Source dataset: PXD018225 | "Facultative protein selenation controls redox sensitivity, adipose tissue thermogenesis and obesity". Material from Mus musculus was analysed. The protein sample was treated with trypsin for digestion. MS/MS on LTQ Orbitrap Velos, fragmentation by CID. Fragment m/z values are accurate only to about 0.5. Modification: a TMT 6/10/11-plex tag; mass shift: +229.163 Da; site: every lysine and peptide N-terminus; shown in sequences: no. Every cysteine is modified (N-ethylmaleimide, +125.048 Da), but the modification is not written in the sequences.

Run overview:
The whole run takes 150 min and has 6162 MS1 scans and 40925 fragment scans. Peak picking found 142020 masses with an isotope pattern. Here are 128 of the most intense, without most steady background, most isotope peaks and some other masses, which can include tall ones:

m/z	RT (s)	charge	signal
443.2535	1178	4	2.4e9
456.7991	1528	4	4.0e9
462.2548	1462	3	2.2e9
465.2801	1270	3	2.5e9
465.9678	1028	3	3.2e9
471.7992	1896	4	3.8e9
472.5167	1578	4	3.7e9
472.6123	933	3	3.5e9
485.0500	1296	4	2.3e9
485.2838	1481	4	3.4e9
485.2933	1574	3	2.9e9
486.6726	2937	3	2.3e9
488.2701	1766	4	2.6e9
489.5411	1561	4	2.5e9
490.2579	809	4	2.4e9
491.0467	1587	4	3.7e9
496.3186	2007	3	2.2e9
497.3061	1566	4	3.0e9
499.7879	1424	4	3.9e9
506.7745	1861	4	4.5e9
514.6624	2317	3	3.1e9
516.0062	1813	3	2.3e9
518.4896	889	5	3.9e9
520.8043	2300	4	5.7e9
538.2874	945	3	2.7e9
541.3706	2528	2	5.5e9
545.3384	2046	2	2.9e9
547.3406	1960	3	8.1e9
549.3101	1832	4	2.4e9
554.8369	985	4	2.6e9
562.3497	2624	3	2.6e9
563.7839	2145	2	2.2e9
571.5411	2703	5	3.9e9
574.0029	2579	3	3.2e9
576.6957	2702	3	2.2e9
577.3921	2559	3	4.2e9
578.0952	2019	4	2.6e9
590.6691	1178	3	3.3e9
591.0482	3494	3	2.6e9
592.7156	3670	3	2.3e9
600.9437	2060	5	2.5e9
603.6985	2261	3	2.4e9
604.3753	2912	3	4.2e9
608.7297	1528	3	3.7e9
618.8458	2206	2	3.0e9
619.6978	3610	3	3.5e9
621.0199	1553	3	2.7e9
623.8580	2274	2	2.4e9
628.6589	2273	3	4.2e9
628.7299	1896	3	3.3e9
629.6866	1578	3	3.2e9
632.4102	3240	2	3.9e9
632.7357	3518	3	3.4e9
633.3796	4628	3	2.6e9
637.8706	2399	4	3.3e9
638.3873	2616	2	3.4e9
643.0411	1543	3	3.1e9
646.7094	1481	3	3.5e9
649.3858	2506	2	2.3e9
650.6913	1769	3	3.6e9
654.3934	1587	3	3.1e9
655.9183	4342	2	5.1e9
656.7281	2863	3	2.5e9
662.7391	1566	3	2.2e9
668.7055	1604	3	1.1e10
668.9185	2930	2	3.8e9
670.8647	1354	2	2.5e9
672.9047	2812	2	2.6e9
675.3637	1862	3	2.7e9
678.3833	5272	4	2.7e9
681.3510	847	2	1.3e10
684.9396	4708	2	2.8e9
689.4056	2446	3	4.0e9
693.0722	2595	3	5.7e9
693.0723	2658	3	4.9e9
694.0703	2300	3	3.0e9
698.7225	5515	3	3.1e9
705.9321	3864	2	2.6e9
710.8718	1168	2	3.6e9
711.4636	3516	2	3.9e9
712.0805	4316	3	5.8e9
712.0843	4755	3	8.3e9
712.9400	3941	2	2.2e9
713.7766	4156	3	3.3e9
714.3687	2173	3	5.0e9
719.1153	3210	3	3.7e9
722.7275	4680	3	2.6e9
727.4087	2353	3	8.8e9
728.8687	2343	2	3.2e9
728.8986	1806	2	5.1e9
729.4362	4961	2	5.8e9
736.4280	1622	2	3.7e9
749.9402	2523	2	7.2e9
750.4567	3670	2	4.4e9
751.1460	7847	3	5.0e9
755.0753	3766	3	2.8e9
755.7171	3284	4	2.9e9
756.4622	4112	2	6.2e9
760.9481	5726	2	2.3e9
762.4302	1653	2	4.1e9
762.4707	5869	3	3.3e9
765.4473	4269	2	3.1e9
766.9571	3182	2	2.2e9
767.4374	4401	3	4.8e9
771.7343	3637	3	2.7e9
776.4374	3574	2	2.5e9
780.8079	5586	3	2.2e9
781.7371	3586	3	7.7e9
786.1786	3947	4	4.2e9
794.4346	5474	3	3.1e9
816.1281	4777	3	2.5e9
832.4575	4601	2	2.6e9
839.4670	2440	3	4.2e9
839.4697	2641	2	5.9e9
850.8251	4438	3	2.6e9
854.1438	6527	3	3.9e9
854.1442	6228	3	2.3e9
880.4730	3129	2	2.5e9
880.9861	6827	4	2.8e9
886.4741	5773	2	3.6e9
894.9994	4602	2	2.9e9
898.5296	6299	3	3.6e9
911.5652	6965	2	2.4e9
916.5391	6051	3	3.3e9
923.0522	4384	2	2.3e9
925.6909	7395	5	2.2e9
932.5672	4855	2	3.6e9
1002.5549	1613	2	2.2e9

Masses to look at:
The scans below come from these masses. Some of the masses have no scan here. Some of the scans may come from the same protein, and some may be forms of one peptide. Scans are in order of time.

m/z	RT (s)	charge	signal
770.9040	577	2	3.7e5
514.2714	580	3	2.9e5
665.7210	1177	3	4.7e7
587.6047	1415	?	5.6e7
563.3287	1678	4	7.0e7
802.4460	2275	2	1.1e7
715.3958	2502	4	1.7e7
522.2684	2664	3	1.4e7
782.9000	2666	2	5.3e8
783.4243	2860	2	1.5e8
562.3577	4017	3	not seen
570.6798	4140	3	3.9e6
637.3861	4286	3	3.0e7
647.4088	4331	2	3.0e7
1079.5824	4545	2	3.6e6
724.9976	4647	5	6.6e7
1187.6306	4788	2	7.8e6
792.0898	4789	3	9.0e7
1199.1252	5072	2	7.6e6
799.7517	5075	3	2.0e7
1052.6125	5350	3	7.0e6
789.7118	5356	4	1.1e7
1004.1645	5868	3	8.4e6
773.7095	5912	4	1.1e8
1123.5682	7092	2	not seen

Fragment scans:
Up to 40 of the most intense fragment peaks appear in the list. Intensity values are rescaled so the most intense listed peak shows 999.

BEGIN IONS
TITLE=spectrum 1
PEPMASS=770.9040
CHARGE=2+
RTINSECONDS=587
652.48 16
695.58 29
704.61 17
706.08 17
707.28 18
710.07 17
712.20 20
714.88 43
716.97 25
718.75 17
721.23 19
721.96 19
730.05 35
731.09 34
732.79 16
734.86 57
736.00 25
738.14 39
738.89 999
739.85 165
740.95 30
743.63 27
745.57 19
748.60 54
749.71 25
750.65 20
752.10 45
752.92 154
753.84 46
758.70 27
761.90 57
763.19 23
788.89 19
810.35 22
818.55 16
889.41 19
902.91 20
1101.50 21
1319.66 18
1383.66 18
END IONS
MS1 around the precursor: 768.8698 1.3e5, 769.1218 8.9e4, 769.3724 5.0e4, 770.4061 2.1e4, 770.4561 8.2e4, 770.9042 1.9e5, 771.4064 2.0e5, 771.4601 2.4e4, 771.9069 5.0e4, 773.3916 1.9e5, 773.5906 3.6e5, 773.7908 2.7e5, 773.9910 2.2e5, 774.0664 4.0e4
Rank 1: AEATESAM[Oxidation]EK 90%
Explained peaks:
ion	m/z
y5	810.35
precursor-H2O++	761.90

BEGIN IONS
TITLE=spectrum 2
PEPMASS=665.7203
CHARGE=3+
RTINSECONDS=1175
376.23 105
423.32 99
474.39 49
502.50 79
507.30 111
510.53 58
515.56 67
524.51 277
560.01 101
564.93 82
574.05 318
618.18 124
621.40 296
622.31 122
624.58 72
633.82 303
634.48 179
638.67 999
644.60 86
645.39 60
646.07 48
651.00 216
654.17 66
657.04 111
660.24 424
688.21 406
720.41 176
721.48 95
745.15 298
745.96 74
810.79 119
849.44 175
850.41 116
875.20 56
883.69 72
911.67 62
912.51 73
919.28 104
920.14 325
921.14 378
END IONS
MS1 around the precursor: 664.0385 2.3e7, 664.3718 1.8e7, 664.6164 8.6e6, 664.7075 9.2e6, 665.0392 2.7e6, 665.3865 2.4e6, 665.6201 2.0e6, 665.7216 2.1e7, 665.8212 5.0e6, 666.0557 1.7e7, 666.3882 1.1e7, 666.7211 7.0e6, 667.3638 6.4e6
Rank 1: KEETTVEVNMK 99%
Explained peaks:
ion	m/z
y1	376.23
y2	507.30
y3	621.40
y4	720.41
y5	849.44
b3++	423.32
b5++	524.51
b6++	574.05
b7++	638.67
b8++	688.21
b9++	745.15
b10++	810.79
b6-H2O++	564.93
y3 M+1	622.31
y4 M+1	721.48
y5 M+1	850.41

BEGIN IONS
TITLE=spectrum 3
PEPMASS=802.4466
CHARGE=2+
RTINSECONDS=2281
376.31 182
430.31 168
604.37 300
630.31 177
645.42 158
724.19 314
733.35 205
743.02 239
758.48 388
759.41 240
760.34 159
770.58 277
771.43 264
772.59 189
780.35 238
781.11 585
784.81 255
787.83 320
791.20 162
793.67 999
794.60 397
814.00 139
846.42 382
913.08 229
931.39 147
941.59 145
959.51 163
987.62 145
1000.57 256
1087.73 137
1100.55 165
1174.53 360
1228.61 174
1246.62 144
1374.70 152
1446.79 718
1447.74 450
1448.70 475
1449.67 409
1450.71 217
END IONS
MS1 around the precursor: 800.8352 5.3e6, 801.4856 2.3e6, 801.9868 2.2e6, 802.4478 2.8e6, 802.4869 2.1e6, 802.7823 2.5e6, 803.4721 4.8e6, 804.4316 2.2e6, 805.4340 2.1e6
Rank 1: AESQLLECK 99%
Explained peaks:
ion	m/z
y1	376.31
y2	604.37
y3	733.35
y4	846.42
y5	959.51
y6	1087.73
y7	1174.53
b2	430.31
b4	645.42
b5	758.48
b7	1000.57
b8	1228.61
y5-H2O	941.59
precursor-H2O++	793.67
b5 M+1	759.41

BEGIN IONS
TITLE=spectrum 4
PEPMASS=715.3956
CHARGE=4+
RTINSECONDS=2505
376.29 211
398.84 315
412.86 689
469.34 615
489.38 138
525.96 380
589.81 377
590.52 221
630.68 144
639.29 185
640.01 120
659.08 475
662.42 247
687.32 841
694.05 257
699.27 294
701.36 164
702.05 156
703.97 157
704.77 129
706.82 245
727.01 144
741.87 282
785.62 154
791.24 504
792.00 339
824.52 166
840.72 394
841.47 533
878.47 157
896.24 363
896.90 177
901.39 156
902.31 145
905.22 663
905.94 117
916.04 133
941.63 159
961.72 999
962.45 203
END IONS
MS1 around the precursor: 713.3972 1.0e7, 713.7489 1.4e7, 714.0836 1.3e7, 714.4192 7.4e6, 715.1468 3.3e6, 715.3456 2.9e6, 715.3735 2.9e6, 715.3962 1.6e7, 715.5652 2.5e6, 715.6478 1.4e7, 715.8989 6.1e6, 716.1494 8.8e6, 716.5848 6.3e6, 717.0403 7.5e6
Rank 1: TIQDHLLQVEESKDQMEK 99%
Explained peaks:
ion	m/z
y1	376.29
y7++	662.42
y8++	727.01
y9++	791.24
y10++	840.72
y11++	905.22
y12++	961.72
b4	687.32
b5	824.52
b5++	412.86
b6++	469.34
b7++	525.96
b8++	589.81
b9++	639.29
b10++	703.97
b14+++	699.27
b15+++	741.87
b16+++	785.62

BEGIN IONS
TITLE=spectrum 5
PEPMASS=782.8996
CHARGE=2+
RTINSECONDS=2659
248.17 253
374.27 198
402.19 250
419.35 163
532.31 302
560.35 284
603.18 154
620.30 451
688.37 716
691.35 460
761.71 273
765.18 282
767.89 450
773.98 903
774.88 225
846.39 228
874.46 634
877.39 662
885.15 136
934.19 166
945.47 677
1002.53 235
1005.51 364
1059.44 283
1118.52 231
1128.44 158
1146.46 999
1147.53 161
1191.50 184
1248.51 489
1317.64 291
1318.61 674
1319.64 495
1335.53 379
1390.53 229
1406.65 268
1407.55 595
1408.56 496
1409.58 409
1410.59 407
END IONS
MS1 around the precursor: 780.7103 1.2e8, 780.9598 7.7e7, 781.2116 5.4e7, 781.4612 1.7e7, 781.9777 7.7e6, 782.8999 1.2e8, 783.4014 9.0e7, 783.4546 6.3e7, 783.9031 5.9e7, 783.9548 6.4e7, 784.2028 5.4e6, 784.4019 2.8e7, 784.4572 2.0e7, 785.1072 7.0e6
Rank 1: SGWQWAGGSPFR 99%
Explained peaks:
ion	m/z
y3	419.35
y6	620.30
y7	691.35
y8	877.39
y9	1005.51
y10	1191.50
y11	1248.51
b2	374.27
b3	560.35
b4	688.37
b5	874.46
b6	945.47
b7	1002.53
b8	1059.44
b9	1146.46
b11	1390.53
y3-NH3	402.19
y6-NH3	603.18
b9-H2O	1128.44
a3	532.31
a5	846.39
a9	1118.52
precursor-H2O++	773.98
b9 M+1	1147.53

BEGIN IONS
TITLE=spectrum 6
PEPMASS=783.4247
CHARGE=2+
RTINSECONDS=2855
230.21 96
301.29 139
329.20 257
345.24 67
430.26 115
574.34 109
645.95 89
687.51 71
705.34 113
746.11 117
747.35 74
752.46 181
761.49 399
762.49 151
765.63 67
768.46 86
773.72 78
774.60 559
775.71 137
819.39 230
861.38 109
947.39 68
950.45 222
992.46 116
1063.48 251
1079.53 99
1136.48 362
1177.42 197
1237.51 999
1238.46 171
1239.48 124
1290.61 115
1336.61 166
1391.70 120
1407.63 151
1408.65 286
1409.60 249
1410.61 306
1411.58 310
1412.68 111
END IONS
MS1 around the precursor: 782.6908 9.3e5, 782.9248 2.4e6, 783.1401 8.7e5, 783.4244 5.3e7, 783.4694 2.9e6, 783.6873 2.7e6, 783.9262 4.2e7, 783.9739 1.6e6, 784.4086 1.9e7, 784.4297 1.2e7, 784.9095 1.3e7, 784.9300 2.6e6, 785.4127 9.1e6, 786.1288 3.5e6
Rank 1: VTGSMNMLNLTR 99%
Explained peaks:
ion	m/z
y7	861.38
y8	992.46
y9	1079.53
y10	1136.48
y11	1237.51
b1	329.20
b2	430.26
b4	574.34
b5	705.34
b6	819.39
b7	950.45
b8	1063.48
b9	1177.42
b10	1290.61
b11	1391.70
b5-H2O	687.51
a1	301.29
precursor-H2O++	774.60
y11 M+1	1238.46

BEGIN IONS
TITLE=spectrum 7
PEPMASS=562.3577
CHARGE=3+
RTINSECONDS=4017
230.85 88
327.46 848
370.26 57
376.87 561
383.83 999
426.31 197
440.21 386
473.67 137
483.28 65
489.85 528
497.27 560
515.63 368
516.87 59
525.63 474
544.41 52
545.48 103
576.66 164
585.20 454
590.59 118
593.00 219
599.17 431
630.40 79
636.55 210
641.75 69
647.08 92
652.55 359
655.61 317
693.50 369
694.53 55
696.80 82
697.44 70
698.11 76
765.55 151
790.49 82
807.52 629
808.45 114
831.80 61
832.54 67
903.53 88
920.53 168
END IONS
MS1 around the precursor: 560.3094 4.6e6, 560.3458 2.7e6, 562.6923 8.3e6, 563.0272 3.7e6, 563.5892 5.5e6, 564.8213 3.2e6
Rank 1: TLAHLINGFIK 99%
Explained peaks:
ion	m/z
y3	636.55
y4	693.50
y5	807.52
y6	920.53
b3	515.63
b4	652.55
b5	765.55
b6++	440.21
b7++	497.27
b8++	525.63
b9++	599.17
b10++	655.61
y5-NH3	790.49
b2-H2O	426.31
y4 M+1	694.53
y5 M+1	808.45

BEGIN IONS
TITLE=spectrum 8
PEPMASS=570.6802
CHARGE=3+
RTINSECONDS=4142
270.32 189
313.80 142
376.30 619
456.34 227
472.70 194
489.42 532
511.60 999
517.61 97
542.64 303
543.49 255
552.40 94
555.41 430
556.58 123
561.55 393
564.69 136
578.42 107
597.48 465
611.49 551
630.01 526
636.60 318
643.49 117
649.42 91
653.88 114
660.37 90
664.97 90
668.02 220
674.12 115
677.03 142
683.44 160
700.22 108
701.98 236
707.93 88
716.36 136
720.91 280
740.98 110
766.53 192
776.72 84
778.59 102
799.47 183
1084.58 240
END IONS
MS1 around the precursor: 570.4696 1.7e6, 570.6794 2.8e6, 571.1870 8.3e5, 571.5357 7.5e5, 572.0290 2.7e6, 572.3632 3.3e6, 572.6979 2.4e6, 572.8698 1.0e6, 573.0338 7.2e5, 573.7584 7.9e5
Rank 1: LIVPFCGHIK 99%
Explained peaks:
ion	m/z
y1	376.30
y2	489.42
y3++	313.80
y4	683.44
y7++	578.42
b3	555.41
b5	799.47
b7	1084.58
b7++	542.64
b8++	611.49
b9++	668.02
b2 or y5++	456.34
precursor-H2O+++	564.69
b3 M+1	556.58

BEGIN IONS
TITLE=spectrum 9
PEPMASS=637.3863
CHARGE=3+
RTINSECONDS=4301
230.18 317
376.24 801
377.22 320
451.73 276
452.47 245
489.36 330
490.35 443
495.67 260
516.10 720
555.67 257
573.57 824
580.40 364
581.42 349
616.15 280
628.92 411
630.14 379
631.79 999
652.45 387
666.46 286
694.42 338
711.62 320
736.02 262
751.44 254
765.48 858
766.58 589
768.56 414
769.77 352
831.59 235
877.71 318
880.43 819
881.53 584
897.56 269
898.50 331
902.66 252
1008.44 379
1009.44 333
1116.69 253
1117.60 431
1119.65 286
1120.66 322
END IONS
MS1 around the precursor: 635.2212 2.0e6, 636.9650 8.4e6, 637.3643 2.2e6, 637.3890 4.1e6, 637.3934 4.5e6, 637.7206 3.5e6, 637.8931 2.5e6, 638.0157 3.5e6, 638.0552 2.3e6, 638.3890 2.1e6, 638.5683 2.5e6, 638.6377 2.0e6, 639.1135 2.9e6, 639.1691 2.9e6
Rank 1: LLPLVHQCYLK 99%
Explained peaks:
ion	m/z
y1	376.24
y2	489.36
y3	652.45
y4	880.43
y5	1008.44
y6++	573.57
b4	666.46
b5	765.48
b6	902.66
b6++	451.73
b7++	516.10
b9++	711.62
y4 M+1	881.53

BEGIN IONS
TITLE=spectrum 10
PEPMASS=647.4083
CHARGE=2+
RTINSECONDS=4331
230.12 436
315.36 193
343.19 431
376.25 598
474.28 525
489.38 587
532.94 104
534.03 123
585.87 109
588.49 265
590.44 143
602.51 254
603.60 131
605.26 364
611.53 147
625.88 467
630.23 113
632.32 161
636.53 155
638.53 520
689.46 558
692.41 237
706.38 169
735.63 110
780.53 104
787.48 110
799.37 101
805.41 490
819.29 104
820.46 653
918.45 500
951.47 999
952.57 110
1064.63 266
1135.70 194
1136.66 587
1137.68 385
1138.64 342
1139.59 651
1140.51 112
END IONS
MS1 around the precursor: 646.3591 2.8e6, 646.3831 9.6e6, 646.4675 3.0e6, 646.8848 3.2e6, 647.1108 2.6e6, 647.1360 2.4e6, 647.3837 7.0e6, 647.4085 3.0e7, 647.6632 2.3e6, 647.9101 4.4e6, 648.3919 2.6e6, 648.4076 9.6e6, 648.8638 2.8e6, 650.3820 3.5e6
Rank 1: LMMSLLK 99%
Explained peaks:
ion	m/z
y1	376.25
y2	489.38
y3	602.51
y4	689.46
y5	820.46
y6	951.47
b1	343.19
b2	474.28
b3	605.26
b4	692.41
b5	805.41
b6	918.45
b5-H2O	787.48
a1	315.36
precursor-H2O++	638.53
y3 M+1	603.60
y6 M+1	952.57

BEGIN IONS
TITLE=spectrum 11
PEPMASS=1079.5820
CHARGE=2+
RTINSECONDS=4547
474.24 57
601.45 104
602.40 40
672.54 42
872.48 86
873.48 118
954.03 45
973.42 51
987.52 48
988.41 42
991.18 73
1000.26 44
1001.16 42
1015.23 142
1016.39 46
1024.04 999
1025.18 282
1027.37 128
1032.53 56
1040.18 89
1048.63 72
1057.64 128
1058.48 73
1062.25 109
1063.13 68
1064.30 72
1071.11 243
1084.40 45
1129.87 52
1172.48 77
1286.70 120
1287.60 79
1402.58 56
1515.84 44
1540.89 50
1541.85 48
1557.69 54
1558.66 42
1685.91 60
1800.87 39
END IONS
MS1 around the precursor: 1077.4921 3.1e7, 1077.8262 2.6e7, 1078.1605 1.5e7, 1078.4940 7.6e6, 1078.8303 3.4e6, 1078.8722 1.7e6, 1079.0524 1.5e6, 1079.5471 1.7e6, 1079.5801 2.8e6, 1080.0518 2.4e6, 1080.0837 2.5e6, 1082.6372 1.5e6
Rank 1: EDGLLDTVVCSAPQK 90%
Explained peaks:
ion	m/z
y3	601.45
y4	672.54
y6	987.52
y9	1286.70
b2	474.24
b6	872.48
b7	973.42
b12	1557.69
y3 M+1	602.40
y9 M+1	1287.60
b12 M+1	1558.66

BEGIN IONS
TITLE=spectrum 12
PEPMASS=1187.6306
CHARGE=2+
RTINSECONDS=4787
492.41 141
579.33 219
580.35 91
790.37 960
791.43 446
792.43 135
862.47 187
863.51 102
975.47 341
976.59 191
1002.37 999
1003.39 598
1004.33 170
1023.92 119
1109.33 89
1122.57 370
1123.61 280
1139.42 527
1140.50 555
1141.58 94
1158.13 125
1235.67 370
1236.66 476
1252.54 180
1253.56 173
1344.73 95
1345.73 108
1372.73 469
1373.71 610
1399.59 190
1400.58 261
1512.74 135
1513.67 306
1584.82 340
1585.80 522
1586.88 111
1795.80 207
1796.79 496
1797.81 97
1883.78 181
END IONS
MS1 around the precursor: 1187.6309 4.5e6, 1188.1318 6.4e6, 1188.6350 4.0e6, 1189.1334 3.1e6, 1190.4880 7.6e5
Rank 1: VYSPSVLFLHPDMGIGGAER 90%
Explained peaks:
ion	m/z
y8	790.37
y10	1002.37
y11	1139.42
y12	1252.54
y13	1399.59
y14	1512.74
y17	1795.80
y19++	1023.92
b2	492.41
b3	579.33
b6	862.47
b7	975.47
b8	1122.57
b9	1235.67
b10	1372.73
b12	1584.82
a10	1344.73
b3 M+1	580.35
y8 M+1	791.43
b6 M+1	863.51
b7 M+1	976.59
y10 M+1	1003.39
b8 M+1	1123.61
y12 M+1	1253.56

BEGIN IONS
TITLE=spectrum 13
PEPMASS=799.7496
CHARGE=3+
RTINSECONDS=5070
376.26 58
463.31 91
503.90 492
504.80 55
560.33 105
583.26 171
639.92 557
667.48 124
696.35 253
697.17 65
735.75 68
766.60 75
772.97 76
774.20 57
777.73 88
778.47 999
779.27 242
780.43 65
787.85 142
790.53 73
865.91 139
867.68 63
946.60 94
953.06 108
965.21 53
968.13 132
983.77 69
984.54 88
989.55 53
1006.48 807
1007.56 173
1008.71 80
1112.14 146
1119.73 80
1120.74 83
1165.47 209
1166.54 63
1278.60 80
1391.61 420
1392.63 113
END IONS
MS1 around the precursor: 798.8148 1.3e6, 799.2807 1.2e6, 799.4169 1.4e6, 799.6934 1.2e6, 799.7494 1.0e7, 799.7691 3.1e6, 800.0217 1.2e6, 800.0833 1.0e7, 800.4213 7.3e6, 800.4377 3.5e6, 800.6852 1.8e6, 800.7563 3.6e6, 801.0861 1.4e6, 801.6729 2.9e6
Rank 1: VSENDFEDLLPNQGFSK 90%
Explained peaks:
ion	m/z
y1	376.26
y2	463.31
y4	667.48
y7	1006.48
y7++	503.90
y8	1119.73
y8++	560.33
b8	1165.47
b8++	583.26
b9	1278.60
b9++	639.92
b10	1391.61
b10++	696.35
b13++	865.91
b15++	968.13
y5-NH3	778.47
y7-NH3	989.55
b11-H2O++	735.75
y5-NH3 M+1	779.27
y7 M+1	1007.56
b8 M+1	1166.54
b10 M+1	1392.63

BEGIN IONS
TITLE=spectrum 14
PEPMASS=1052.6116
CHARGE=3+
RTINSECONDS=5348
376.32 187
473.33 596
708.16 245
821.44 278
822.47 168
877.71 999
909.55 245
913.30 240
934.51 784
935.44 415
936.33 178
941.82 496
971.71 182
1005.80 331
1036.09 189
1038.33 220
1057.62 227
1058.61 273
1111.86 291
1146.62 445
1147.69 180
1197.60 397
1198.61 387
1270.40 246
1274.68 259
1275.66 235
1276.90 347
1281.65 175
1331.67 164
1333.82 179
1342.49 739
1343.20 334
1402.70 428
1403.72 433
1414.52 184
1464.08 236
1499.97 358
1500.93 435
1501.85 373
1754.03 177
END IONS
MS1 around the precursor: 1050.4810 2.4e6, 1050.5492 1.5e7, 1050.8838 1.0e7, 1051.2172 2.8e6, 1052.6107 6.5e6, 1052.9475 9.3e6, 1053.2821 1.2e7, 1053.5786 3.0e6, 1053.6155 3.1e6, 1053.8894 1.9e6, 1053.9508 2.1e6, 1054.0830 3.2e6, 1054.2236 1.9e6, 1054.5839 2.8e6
Rank 1: TQSFQLIVQGAPELKPNEIMPK 99%
Explained peaks:
ion	m/z
y1	376.32
y2	473.33
y7	1057.62
y8++	708.16
y11	1754.03
y11++	877.71
y12++	913.30
y13++	941.82
y14++	1005.80
y16++	1111.86
b5	821.44
b6	934.51
b8	1146.62
b9	1274.68
b10	1331.67
b11	1402.70
b12	1499.97
b19++	1276.90
b20++	1342.49
b5 M+1	822.47
b6 M+1	935.44
b8 M+1	1147.69
b9 M+1	1275.66
b11 M+1	1403.72

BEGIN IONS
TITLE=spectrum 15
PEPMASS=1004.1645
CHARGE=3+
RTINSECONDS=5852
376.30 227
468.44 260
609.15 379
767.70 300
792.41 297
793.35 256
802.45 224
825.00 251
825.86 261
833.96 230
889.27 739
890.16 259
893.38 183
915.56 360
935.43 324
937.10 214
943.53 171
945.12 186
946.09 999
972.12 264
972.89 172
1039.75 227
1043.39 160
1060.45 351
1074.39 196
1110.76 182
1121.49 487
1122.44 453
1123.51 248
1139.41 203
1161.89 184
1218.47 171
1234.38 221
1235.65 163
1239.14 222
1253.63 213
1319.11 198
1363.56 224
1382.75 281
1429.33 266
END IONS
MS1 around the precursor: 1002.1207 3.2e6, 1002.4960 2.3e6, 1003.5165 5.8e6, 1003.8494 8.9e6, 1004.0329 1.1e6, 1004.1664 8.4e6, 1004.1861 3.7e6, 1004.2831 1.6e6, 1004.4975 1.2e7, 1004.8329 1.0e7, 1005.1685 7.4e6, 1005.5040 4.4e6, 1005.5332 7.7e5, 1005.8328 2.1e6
Rank 1: TPLQHEAPLWMDQLCTGCMK 99%
Explained peaks:
ion	m/z
y1	376.30
y4	792.41
y5	893.38
y6	1121.49
y7	1234.38
y17++	1235.65
b6	935.43
b6++	468.44
b9++	609.15
b11++	767.70
b12++	825.00
b13++	889.27

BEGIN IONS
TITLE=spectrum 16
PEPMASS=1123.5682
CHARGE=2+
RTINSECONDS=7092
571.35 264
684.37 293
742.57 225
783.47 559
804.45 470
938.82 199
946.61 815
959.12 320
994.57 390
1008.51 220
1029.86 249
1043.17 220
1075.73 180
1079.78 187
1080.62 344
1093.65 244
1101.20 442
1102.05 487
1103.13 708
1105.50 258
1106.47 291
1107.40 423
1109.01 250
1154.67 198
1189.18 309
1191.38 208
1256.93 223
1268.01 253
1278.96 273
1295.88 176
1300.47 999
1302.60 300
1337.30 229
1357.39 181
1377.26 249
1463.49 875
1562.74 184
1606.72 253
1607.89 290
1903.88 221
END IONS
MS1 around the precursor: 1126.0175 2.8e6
Rank 1: LCLVYPYMSNGTLFDR 90%
Explained peaks:
ion	m/z
y11	1300.47
y12	1463.49
y13	1562.74
y15	1903.88
b2	571.35
b3	684.37
b4	783.47
b5	946.61

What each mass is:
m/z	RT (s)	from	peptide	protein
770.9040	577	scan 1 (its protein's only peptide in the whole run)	AEATESAM[Oxidation]EK	Hnrnpa2b1 (rests on one peptide)
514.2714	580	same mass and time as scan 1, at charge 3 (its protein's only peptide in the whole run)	AEATESAM[Oxidation]EK	Hnrnpa2b1 (rests on one peptide)
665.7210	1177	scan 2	KEETTVEVNMK	Dhx29
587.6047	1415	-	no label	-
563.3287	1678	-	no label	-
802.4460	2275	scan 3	AESQLLECK	Tpr
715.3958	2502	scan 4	TIQDHLLQVEESKDQMEK	Tpr
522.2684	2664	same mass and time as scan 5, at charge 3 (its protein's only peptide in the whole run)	SGWQWAGGSPFR	Mrc1 (rests on one peptide)
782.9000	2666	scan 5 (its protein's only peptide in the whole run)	SGWQWAGGSPFR	Mrc1 (rests on one peptide)
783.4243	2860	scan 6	VTGSMNMLNLTR	Mrps5
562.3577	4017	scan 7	TLAHLINGFIK	Vps35l
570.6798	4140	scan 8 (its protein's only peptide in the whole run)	LIVPFCGHIK	Lgalsl (rests on one peptide)
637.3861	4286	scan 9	LLPLVHQCYLK	Glrx2
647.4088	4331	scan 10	LMMSLLK	Ccdc80
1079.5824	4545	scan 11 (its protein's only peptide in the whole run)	EDGLLDTVVCSAPQK	Helz2 (rests on one peptide)
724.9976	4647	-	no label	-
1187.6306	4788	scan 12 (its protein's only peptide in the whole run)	VYSPSVLFLHPDMGIGGAER	Alg2 (rests on one peptide)
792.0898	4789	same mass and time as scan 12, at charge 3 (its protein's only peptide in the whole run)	VYSPSVLFLHPDMGIGGAER	Alg2 (rests on one peptide)
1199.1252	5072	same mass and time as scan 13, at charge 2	VSENDFEDLLPNQGFSK	Gak
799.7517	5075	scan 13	VSENDFEDLLPNQGFSK	Gak
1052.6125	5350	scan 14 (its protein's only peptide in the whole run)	TQSFQLIVQGAPELKPNEIMPK	Bcam (rests on one peptide)
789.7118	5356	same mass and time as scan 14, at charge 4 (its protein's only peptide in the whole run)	TQSFQLIVQGAPELKPNEIMPK	Bcam (rests on one peptide)
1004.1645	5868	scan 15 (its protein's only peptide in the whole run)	TPLQHEAPLWMDQLCTGCMK	Nt5dc2 (rests on one peptide)
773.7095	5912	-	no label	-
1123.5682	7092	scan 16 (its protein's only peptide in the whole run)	LCLVYPYMSNGTLFDR	Irak3 (rests on one peptide)

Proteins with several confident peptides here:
- Scans 3 and 4: 2 peptides of Nucleoprotein TPR (Tpr, F6ZDS4). These scans cover residues 397-414 and 1194-1202 of its 2431 residues.